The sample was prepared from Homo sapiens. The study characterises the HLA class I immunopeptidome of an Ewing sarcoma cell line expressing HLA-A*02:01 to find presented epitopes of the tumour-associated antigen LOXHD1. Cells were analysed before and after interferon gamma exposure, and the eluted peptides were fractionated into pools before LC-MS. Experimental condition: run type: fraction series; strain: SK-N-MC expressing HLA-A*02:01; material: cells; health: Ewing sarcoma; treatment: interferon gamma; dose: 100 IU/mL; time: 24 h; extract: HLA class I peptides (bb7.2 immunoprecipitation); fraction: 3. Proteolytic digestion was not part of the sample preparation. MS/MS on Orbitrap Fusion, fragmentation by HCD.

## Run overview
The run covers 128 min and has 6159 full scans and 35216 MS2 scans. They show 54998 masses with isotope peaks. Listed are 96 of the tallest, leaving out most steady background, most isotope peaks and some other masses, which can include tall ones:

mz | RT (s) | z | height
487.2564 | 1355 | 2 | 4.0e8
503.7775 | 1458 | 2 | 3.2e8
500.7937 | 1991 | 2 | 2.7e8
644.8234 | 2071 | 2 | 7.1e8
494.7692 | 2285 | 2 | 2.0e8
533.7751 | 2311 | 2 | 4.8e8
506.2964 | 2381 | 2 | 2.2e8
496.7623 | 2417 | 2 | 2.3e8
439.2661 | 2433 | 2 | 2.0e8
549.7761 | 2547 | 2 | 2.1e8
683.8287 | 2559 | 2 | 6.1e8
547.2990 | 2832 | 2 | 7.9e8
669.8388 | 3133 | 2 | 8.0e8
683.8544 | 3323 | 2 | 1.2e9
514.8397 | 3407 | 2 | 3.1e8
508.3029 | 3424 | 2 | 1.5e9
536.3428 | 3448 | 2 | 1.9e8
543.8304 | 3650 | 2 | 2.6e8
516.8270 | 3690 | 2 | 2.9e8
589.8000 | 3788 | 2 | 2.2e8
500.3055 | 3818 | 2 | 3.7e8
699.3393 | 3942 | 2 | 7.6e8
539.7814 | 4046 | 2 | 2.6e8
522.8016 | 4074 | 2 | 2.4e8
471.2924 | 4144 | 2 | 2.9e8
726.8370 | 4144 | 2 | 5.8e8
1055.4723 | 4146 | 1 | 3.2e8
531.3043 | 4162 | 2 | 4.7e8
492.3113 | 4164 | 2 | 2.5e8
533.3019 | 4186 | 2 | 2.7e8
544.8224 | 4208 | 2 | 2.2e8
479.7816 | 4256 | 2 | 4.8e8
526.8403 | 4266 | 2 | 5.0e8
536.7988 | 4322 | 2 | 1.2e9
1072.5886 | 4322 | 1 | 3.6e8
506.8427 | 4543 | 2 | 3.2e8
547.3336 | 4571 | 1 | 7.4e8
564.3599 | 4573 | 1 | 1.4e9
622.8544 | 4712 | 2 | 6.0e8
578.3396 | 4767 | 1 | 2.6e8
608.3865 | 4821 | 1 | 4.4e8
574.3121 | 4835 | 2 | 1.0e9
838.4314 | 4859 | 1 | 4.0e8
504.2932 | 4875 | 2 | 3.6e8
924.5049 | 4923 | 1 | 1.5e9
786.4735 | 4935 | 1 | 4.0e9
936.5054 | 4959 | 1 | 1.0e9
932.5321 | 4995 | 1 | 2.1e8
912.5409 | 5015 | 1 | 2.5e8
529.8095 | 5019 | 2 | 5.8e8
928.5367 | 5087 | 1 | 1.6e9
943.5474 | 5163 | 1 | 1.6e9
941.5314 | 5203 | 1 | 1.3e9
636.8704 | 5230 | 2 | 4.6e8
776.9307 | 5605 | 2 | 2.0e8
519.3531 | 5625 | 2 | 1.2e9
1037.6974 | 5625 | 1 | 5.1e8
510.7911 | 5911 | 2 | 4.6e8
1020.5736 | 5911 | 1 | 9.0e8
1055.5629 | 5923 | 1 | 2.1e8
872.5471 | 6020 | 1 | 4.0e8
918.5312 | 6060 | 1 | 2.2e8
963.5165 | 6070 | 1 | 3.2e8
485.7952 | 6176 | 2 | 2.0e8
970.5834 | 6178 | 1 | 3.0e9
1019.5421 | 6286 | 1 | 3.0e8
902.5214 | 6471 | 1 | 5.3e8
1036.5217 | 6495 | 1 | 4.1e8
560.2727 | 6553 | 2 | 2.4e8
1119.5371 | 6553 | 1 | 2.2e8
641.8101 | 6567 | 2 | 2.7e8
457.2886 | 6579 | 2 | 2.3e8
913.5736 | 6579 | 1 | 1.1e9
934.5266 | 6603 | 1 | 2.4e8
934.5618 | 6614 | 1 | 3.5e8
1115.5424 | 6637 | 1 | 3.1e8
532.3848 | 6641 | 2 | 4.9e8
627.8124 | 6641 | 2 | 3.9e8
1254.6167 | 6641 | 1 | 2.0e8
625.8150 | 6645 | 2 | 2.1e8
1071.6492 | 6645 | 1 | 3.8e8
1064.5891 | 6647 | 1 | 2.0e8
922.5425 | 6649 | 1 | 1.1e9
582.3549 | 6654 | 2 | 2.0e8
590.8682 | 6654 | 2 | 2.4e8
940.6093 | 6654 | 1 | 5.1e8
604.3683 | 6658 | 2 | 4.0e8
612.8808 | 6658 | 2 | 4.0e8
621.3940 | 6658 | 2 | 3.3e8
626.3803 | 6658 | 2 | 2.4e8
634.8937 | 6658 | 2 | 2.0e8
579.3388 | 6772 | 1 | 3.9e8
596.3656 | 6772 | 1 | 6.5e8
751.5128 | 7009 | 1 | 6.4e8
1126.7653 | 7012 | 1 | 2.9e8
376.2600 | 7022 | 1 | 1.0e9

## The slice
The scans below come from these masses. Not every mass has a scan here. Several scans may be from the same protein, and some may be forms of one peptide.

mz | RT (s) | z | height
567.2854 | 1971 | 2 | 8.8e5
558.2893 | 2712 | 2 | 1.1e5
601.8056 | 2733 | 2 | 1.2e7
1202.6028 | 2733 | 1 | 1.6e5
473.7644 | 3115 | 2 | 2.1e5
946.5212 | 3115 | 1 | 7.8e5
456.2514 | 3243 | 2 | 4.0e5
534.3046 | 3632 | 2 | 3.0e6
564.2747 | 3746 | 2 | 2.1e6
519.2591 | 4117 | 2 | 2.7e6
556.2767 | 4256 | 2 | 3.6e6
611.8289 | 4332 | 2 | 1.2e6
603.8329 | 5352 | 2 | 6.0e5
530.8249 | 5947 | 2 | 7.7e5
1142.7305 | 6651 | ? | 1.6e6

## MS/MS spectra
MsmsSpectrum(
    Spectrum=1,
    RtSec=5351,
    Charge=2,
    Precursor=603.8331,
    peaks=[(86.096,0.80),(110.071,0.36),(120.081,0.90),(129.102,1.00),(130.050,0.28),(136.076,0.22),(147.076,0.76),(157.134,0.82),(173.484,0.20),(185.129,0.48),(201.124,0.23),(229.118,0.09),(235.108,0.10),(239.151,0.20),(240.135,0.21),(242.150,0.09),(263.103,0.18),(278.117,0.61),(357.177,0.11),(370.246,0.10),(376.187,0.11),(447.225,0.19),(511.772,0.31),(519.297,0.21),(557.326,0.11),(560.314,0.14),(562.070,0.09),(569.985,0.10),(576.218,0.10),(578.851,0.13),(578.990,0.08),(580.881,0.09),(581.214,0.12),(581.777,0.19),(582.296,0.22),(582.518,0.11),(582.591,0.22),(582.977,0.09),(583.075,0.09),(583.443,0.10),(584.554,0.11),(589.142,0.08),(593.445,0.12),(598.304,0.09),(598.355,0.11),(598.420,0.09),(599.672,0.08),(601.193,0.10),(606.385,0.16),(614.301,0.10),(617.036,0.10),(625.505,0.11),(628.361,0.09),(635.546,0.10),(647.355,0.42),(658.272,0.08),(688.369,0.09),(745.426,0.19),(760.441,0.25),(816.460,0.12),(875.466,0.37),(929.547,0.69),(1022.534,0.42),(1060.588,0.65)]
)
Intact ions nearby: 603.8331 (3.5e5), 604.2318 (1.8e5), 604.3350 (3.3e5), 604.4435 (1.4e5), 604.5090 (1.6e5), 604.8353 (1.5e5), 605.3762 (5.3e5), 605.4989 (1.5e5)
Assignments:
imm L/I	86.096
imm F	120.081
y1-NH3	130.050
y1	147.076
a2	157.134
b2	185.129
internal-DI-CO	201.124
internal-DI	229.118
internal-FD-CO	235.108
internal-IQ	242.150
internal-FD	263.103
y2	278.117
internal-DIQ	357.177
internal-IQK	370.246
internal-LFD	376.187
b4	447.225
y8(2+)	511.772
y4	519.297
b5	560.314
y5	647.355
b6	688.369
y6	760.441
b7	816.460
y7	875.466
b8	929.547
y8	1022.534
b9	1060.588
Candidate sequences: {"ALFDIQKIMQ": "very strong"}
Protein: Zinc finger protein 8 (ZNF8, P17098)

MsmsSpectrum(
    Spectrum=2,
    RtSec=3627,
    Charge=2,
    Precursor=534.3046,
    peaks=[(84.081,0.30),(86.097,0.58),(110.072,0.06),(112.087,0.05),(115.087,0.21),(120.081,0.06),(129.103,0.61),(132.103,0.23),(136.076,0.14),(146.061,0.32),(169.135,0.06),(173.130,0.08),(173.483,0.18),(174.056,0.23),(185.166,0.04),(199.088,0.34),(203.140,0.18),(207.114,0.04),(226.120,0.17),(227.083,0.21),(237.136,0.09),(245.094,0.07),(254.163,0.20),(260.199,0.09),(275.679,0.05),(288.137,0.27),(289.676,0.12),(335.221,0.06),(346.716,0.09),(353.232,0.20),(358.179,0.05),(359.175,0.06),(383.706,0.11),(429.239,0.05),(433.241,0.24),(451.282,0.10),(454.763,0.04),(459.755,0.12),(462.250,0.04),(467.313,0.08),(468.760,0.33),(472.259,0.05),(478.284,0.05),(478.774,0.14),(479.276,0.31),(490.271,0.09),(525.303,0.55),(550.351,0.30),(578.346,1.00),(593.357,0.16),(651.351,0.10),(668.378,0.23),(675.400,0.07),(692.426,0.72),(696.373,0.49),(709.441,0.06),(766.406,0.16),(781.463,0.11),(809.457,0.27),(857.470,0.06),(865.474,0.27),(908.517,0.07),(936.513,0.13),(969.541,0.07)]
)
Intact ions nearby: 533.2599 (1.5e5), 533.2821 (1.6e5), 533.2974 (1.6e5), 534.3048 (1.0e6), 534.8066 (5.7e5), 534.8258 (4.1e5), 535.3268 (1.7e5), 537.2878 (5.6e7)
Assignments:
imm L/I	86.097
imm R-NH3	112.087
y1	132.103
y2	203.140
internal-PAG	226.120
b6(2+)	289.676
b3-H2O	335.221
b3	353.232
internal-TWA	359.175
b8(2+)	433.241
b9-H2O(2+)	459.755
b9(2+)	468.760
y4-H2O	472.259
y4	490.271
prec-H2O(2+)	525.303
a6	550.351
b6	578.346
b8	865.474
a9	908.517
b9	936.513
Candidate sequences: {"RVPPAGTWAL": "moderate"}
Protein: Putative uncharacterized protein ZNF516-DT (ZNF516-DT, Q6ZTR6), if the peptide is right

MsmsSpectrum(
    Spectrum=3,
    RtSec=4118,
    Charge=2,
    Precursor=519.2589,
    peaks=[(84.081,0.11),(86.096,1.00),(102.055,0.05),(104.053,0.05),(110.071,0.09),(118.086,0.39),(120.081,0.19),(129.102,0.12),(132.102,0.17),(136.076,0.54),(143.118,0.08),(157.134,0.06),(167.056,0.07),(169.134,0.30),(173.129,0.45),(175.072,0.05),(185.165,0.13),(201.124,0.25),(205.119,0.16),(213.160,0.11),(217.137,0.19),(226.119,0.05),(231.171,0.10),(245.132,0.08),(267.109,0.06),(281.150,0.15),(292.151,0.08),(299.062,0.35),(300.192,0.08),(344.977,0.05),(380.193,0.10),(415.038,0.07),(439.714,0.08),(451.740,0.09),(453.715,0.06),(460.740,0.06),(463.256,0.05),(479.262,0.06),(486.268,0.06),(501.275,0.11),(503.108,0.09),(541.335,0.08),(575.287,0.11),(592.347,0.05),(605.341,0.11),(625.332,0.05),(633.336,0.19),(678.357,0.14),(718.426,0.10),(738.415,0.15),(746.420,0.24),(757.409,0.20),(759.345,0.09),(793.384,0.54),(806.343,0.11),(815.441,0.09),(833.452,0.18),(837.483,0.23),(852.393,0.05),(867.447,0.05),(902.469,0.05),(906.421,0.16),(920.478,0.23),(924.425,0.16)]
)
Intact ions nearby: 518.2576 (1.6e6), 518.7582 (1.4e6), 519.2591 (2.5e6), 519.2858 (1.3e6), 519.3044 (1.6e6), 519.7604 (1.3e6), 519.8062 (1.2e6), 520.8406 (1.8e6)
Assignments:
imm L/I	86.096
imm M	104.053
imm F	120.081
y1	132.102
a2	217.137
b2	245.132
b8(2+)	453.715
y6	678.357
b7	759.345
y7	793.384
b8	906.421
y8	924.425
Candidate sequences: {"LMDGRDAFL": "very strong"}
Protein: Histone acetyltransferase p300 (EP300, Q09472) (or a close relative)
Probably mixed in: GLKELSEYV, 2+, precursor 519.28. Ions: y1 118.086, y2 281.150, b5 541.335, b7 757.409, y7 867.447, b8 920.478

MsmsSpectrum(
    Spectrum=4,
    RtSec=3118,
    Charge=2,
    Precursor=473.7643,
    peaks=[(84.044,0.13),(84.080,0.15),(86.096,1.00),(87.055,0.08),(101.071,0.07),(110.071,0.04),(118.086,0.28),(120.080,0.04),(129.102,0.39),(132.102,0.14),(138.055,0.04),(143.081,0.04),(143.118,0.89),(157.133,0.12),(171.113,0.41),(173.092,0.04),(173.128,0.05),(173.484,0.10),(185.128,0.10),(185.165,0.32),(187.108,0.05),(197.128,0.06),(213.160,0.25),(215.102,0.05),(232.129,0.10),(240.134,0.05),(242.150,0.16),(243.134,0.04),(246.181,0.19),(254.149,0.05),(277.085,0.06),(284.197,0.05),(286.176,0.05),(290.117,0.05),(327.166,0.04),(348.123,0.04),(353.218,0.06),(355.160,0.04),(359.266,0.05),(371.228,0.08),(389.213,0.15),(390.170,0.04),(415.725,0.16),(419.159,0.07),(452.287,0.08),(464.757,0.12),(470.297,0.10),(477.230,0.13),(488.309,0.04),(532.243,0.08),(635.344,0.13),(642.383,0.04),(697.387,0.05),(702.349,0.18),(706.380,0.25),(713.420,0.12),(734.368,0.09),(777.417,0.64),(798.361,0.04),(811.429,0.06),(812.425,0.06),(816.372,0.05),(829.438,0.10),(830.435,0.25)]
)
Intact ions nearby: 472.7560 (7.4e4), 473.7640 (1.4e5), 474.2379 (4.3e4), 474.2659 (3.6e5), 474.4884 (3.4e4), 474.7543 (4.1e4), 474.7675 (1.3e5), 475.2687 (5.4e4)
Assignments:
imm L/I	86.096
imm N	87.055
y1	118.086
a2	185.165
b2	213.160
y2-NH3	215.102
y2	232.129
b3	284.197
b4-H2O	353.218
b4	371.228
b5-H2O	452.287
prec-H2O(2+)	464.757
b5	470.297
y5	477.230
b8-H2O	697.387
y8	734.368
b9-H2O	811.429
b9	829.438
Candidate sequences: {"VLASVSGTNV": "very strong"}
Protein: Protein strawberry notch homolog 1 (SBNO1, A3KN83)
Probably mixed in: GLAAM[Oxidation]ELKV, 2+, precursor 474.27. Ions: b2 171.113, b3 242.150, y2 246.181, y3 359.266, y4 488.309, y5 635.344, b7 702.349, y6 706.380, y7 777.417

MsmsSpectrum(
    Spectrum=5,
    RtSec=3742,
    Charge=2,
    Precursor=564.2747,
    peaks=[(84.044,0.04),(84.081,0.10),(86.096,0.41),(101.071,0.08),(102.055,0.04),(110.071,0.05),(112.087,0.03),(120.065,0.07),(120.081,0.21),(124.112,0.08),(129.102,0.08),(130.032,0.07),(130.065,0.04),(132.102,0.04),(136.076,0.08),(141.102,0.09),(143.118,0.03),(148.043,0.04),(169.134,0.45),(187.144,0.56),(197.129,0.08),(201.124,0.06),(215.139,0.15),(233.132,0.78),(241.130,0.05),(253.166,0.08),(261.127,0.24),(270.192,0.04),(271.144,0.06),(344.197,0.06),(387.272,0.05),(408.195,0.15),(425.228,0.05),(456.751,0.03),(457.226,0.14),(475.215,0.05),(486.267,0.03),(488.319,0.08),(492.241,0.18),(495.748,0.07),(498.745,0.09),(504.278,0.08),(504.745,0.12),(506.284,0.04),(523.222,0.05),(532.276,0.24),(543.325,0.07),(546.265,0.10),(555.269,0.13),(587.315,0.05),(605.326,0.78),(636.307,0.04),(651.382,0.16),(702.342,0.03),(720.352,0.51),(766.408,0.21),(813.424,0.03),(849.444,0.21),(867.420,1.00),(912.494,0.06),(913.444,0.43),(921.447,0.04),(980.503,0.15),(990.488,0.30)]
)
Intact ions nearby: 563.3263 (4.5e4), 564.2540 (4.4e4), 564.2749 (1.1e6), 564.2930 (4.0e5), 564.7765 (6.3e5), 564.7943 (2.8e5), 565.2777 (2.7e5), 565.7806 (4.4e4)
Assignments:
imm E-H2O	84.044
imm L/I	86.096
y1-H2O	102.055
imm R-NH3	112.087
y1	120.065
imm F	120.081
b2-CH4SO	197.129
a2	233.132
b2	261.127
internal-IR	270.192
b3-CH4SO	344.197
b3	408.195
y4-NH3	475.215
internal-IRES	486.267
y4	492.241
b8(2+)	504.745
b4	523.222
prec-CH4SO(2+)	532.276
prec-H2O(2+)	555.269
y5-H2O	587.315
y5	605.326
b5	636.307
y6-H2O	702.342
y6	720.352
y7	867.420
b7	921.447
y8	980.503
Candidate sequences: {"M[Oxidation]LFDIREST": "very strong"}
Protein: Zinc finger protein 8 (ZNF8, P17098)
Probably mixed in: TIM[Oxidation]DYTRVL, 2+, precursor 564.29. Ions: y1 132.102, b2 215.139, y3 387.272, y4 488.319, y5 651.382, y6 766.408, y7 913.444

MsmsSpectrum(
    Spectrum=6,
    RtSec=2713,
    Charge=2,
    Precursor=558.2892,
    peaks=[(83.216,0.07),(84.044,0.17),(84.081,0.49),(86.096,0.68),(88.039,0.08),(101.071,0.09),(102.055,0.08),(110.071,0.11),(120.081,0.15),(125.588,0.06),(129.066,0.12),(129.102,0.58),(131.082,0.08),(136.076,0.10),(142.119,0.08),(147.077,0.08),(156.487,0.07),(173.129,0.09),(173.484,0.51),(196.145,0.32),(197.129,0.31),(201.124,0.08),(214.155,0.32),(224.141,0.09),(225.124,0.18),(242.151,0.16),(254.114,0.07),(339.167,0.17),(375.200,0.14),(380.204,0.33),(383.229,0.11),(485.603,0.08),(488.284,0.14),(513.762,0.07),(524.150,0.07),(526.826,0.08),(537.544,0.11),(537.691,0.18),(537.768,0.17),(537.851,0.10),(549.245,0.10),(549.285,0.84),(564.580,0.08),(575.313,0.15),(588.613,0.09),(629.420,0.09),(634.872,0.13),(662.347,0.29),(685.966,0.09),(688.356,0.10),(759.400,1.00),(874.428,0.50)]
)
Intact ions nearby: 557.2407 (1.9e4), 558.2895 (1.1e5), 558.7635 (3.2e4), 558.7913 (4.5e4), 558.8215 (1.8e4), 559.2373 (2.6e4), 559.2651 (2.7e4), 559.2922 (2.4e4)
Assignments:
imm E-H2O	84.044
imm L/I	86.096
imm D	88.039
a1	101.071
imm E	102.055
internal-SI-CO	173.129
internal-SI	201.124
a2	214.155
b2-H2O	224.141
b2-NH3	225.124
b2	242.151
b3-H2O	339.167
y3	375.200
y7(2+)	380.204
y4	488.284
b9(2+)	513.762
prec-H2O(2+)	549.285
y5	575.313
y6	662.347
y7	759.400
y8	874.428
Candidate sequences: {"QIDPSSIERA": "very strong"}
Protein: Histone acetyltransferase p300 (EP300, Q09472)

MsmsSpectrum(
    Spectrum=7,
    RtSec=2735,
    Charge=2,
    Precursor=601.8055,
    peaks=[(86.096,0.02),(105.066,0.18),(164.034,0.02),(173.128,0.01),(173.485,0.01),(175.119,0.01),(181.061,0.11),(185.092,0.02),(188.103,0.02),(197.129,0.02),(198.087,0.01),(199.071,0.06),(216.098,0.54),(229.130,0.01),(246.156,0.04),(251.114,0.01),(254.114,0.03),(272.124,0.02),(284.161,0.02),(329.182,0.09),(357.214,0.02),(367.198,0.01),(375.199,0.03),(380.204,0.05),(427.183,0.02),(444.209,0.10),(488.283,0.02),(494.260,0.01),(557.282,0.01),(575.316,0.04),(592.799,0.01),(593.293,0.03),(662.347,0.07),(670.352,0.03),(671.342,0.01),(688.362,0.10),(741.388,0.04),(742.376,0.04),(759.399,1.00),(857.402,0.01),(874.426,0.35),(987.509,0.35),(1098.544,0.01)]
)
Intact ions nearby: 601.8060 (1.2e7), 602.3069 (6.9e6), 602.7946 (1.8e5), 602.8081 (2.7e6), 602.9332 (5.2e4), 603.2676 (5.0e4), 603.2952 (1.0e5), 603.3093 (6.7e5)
Relative to scan 6, this peptide measures about 87.03 Da heavier. The peaks in common include scan 6's y3, y4, y5, y6, y7, y7(2+) and y8. Moved by the same mass, divided by the ion's charge: that scan's b2 to 329.182 (b3 here), b9(2+) to 557.282 (b10(2+) here).
Assignments:
imm L/I	86.096
internal-PS	185.092
a2	188.103
b2-H2O	198.087
b2-NH3	199.071
b2	216.098
y2-NH3	229.130
y2	246.156
internal-PSS-H2O	254.114
internal-PSS	272.124
b3	329.182
y3	375.199
y7(2+)	380.204
b4-NH3	427.183
b4	444.209
y4	488.283
y9(2+)	494.260
b10(2+)	557.282
y5	575.316
prec-H2O(2+)	592.799
prec-NH3(2+)	593.293
y6	662.347
internal-PSSIER	670.352
y7-H2O	741.388
y7-NH3	742.376
y7	759.399
y8-NH3	857.402
y8	874.426
y9	987.509
y10-NH3	1098.544
Candidate sequences: {"SQIDPSSIERA": "very strong"}
Protein: Histone acetyltransferase p300 (EP300, Q09472)

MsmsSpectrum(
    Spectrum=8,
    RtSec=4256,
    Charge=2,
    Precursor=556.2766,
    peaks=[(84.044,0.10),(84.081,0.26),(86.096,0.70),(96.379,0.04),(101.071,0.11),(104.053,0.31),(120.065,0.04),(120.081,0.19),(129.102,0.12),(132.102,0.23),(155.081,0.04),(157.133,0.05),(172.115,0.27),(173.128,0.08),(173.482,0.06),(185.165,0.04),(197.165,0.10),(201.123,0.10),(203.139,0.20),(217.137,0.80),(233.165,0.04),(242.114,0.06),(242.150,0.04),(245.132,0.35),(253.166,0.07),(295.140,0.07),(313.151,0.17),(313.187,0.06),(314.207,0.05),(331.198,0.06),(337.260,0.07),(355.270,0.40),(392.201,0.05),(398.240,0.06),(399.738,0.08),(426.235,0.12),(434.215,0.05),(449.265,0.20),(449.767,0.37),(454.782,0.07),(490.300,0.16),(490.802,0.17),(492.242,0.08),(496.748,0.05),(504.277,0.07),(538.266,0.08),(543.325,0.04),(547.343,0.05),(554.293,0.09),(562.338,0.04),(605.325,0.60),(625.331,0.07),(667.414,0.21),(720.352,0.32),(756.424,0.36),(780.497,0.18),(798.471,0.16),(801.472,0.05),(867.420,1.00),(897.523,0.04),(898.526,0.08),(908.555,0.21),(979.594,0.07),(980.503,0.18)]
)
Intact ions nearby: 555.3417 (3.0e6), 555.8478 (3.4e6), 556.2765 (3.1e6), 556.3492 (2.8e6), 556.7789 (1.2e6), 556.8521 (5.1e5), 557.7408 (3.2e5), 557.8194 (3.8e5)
Compared with scan 5, the neutral mass is about 16.00 Da lighter. Shared peaks include scan 5's y1, y4, y5, y6, y7 and y8. Shifted by that mass, divided by the ion's charge: that scan's b2 to 245.132, b3 to 392.201, b8(2+) to 496.748.
Assignments:
imm E-H2O	84.044
imm L/I	86.096
imm M	104.053
y1	120.065
imm F	120.081
a2	217.137
b2	245.132
b3	392.201
y7(2+)	434.215
y4	492.242
b8(2+)	496.748
y5	605.325
y6	720.352
y7	867.420
y8	980.503
Candidate sequences: {"MLFDIREST": "very strong"}
Protein: Zinc finger protein 8 (ZNF8, P17098)
Probably mixed in: KLLPGSAIQAL, 2+, precursor 555.85. Ions: y1 132.102, y2 203.139, y3 331.198, b3 355.270, b7 667.414, y8 756.424, b8 780.497, b9 908.555, b10 979.594

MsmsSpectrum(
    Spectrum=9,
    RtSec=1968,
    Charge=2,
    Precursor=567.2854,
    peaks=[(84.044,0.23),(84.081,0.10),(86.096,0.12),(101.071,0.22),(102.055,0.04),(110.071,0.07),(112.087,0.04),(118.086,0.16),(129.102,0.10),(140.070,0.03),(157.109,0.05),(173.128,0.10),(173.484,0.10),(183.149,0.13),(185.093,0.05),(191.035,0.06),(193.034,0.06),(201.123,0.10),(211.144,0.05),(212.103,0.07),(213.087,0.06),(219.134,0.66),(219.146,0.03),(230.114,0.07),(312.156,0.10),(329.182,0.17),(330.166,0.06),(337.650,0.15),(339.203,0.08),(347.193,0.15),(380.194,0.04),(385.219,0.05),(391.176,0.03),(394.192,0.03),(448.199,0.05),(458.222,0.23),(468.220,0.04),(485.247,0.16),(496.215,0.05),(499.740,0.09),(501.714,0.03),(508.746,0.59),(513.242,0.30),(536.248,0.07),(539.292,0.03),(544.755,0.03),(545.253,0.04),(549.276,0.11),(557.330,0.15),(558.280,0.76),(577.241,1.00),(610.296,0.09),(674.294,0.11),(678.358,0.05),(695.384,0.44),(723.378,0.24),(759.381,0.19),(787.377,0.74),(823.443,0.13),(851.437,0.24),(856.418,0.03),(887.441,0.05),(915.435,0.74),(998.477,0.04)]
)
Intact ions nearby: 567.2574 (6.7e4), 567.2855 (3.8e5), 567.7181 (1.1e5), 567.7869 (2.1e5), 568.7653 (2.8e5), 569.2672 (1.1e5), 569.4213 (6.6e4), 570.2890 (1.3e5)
Assignments:
imm E-H2O	84.044
imm L/I	86.096
imm Q	101.071
imm E	102.055
imm R-NH3	112.087
y1	118.086
internal-PI-CO	183.149
y2-H2O	201.123
internal-PI	211.144
internal-QT-H2O	212.103
y2	219.134
internal-QT	230.114
y3-H2O	329.182
y3-NH3	330.166
b6(2+)	337.650
internal-PIQ	339.203
y3	347.193
b3	391.176
b7(2+)	394.192
b4	448.199
b8(2+)	458.222
b9-H2O(2+)	499.740
b9(2+)	508.746
b5-CH4SO	513.242
y5	557.330
prec-H2O(2+)	558.280
b5	577.241
b6-CH4SO	610.296
b6	674.294
b7-CH4SO	723.378
a7	759.381
b7	787.377
b8-CH4SO	851.437
a8	887.441
b8	915.435
b9-H2O	998.477
Candidate sequences: {"RM[Oxidation]SGEPIQTV": "very strong"}
Protein: Regulation of nuclear pre-mRNA domain-containing protein 2 (RPRD2, Q5VT52)

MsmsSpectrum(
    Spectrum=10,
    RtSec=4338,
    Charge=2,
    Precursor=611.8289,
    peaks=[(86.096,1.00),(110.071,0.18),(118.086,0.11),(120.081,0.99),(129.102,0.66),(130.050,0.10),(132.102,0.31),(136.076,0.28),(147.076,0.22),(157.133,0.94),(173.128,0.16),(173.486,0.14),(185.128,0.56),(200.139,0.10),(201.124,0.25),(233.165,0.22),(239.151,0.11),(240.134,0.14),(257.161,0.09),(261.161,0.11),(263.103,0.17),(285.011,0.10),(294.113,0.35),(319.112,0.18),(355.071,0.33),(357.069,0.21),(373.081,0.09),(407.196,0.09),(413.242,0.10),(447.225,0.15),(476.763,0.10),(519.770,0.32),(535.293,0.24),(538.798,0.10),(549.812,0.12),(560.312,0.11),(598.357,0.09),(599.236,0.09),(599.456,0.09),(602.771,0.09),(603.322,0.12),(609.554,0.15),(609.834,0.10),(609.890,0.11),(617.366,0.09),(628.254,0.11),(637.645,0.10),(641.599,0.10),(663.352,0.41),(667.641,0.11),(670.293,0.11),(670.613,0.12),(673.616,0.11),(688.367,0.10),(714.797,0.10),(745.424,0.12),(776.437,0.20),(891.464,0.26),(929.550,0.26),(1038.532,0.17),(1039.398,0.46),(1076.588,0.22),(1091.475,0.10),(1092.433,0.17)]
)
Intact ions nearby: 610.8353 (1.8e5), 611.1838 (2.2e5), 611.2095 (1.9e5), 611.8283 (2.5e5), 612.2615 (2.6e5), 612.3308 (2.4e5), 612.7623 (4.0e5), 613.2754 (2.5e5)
Against scan 1, this peptide measures about 15.99 Da heavier. Recurring here: that scan's b2, b4, b5, b6, b8 and y1. Moved by the same mass: that scan's b9 to 1076.588, y2 to 294.113, y4 to 535.293, y5 to 663.352, y6 to 776.437.
Assignments:
imm L/I	86.096
imm F	120.081
y1-NH3	130.050
y1	147.076
a2	157.133
b2	185.128
internal-LF-CO	233.165
internal-QK	257.161
internal-LF	261.161
internal-FD	263.103
y2	294.113
y3	407.196
b4	447.225
y8(2+)	519.770
y4	535.293
b9(2+)	538.798
b5	560.312
prec-NH3(2+)	603.322
y5	663.352
b6	688.367
y6	776.437
y7	891.464
b8	929.550
y8	1038.532
b9	1076.588
Candidate sequences: {"ALFDIQKIM[Oxidation]Q": "very strong"}
Protein: Zinc finger protein 8 (ZNF8, P17098)

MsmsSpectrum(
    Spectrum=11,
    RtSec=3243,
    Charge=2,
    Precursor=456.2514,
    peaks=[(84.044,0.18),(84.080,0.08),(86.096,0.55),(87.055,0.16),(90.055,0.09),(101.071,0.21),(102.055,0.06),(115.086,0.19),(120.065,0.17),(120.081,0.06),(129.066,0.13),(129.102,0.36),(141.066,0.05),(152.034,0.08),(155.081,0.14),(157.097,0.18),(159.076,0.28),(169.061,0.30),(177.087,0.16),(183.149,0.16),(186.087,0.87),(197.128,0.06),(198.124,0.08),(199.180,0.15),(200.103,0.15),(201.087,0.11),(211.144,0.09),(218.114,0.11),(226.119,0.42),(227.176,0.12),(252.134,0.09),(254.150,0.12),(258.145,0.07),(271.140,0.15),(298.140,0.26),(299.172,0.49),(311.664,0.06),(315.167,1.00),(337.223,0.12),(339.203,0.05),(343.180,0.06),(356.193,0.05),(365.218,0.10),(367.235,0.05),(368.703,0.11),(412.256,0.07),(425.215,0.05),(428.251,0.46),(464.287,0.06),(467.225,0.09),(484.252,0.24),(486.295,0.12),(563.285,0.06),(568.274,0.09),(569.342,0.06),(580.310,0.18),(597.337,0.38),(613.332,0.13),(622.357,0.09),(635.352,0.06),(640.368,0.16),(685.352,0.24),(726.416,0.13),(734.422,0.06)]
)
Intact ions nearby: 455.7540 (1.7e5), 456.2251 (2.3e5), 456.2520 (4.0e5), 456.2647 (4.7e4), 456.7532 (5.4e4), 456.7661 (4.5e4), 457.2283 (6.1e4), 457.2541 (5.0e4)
Assignments:
imm Q-NH3	84.044
imm L/I	86.096
y1	90.055
imm Q	101.071
b2-NH3	169.061
internal-LP-CO	183.149
b2	186.087
internal-PQ-CO	198.124
y2-H2O	200.103
y2-NH3	201.087
internal-LP	211.144
y2	218.114
internal-PQ	226.119
y3-NH3	298.140
b3	299.172
y3	315.167
internal-QLP	339.203
b4	356.193
internal-IGQL	412.256
y4	428.251
b5-NH3	467.225
b5	484.252
a6	569.342
b6-NH3	580.310
b6	597.337
y6	613.332
y7	726.416
Candidate sequences: {"GQIGQLPQA": "very strong"}
Protein: Histone acetyltransferase p300 (EP300, Q09472)
Probably mixed in: GVNPGPIVGT, 2+, precursor 455.75. Ions: y1 120.065, b2 157.097, y2 177.087, b3 271.140, b5 425.215, y5 486.295, b7 635.352, y7 640.368, b8 734.422

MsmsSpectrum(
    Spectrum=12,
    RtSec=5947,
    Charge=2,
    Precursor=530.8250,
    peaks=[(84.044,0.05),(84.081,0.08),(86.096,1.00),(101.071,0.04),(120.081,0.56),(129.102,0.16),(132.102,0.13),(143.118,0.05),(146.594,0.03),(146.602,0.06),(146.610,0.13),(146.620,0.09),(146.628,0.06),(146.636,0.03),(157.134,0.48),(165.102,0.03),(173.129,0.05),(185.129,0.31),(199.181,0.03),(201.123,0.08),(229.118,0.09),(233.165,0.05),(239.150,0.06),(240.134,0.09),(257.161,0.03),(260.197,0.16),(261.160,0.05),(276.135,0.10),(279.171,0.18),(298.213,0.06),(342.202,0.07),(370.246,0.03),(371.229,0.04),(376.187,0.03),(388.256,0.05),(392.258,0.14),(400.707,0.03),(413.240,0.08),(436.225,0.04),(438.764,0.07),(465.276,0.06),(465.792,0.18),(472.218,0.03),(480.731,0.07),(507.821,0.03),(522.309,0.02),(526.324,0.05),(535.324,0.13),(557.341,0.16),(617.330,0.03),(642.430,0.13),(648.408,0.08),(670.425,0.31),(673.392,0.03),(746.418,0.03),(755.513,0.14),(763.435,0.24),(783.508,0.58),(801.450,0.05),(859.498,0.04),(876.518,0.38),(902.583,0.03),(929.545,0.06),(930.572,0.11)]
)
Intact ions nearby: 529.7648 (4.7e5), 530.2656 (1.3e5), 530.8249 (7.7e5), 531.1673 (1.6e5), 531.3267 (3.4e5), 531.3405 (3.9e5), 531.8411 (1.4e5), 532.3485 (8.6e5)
Assignments:
imm Q-NH3	84.044
imm K-NH3	84.081
imm L/I	86.096
imm Q	101.071
imm F	120.081
y1	132.102
a2	157.134
b2	185.129
internal-DI-CO	201.123
internal-DI	229.118
internal-LF-CO	233.165
internal-QK	257.161
y2	260.197
internal-LF	261.160
b3	298.213
y3-H2O	370.246
y3-NH3	371.229
internal-LFD	376.187
y3	388.256
y7(2+)	438.764
b8(2+)	465.276
prec-NH3(2+)	522.309
b6	673.392
y6	763.435
b7	801.450
y7-NH3	859.498
y7	876.518
b8	929.545
Candidate sequences: {"LALFDIQKI": "moderate", "LALDFIQKI": "very weak"}
Protein: Zinc finger protein 8 (ZNF8, P17098), if the peptide is right
Probably mixed in: RTISVILFL, 2+, precursor 531.34. Ions: y2 279.171, b5 557.341, b6 670.425, b7 783.508, b8 930.572

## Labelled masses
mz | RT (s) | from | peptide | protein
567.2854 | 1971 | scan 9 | RM[Oxidation]SGEPIQTV | RPRD2
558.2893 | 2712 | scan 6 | QIDPSSIERA | EP300
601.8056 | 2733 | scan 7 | SQIDPSSIERA | EP300
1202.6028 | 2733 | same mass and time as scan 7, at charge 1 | SQIDPSSIERA | EP300
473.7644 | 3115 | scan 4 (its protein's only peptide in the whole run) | VLASVSGTNV | SBNO1 (rests on one peptide)
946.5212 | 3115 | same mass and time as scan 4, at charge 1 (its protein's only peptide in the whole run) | VLASVSGTNV | SBNO1 (rests on one peptide)
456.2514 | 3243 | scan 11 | GQIGQLPQA | EP300
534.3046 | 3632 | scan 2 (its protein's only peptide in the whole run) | RVPPAGTWAL (uncertain) | ZNF516-DT, if the peptide is right (rests on one peptide)
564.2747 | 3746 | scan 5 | M[Oxidation]LFDIREST | ZNF8
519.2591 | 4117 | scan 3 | LMDGRDAFL | EP300 (or a close relative)
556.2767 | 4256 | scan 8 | MLFDIREST | ZNF8
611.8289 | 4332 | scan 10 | ALFDIQKIM[Oxidation]Q | ZNF8
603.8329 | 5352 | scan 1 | ALFDIQKIMQ | ZNF8
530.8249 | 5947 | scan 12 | LALFDIQKI (uncertain) | ZNF8, if the peptide is right
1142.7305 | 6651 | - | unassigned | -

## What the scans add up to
- Scans 1, 5, 8 and 10: 2 peptides of Zinc finger protein 8 (ZNF8, P17098). These scans cover residues 539-548 and 567-575 of its 575 residues. Scan 12 may belong here too.
- Scans 3, 6, 7 and 11: 4 peptides of Histone acetyltransferase p300 (EP300, Q09472). These scans cover residues 457-467, 1623-1631 and 2240-2248 of its 2414 residues. 1 of the peptides could also come from a close relative.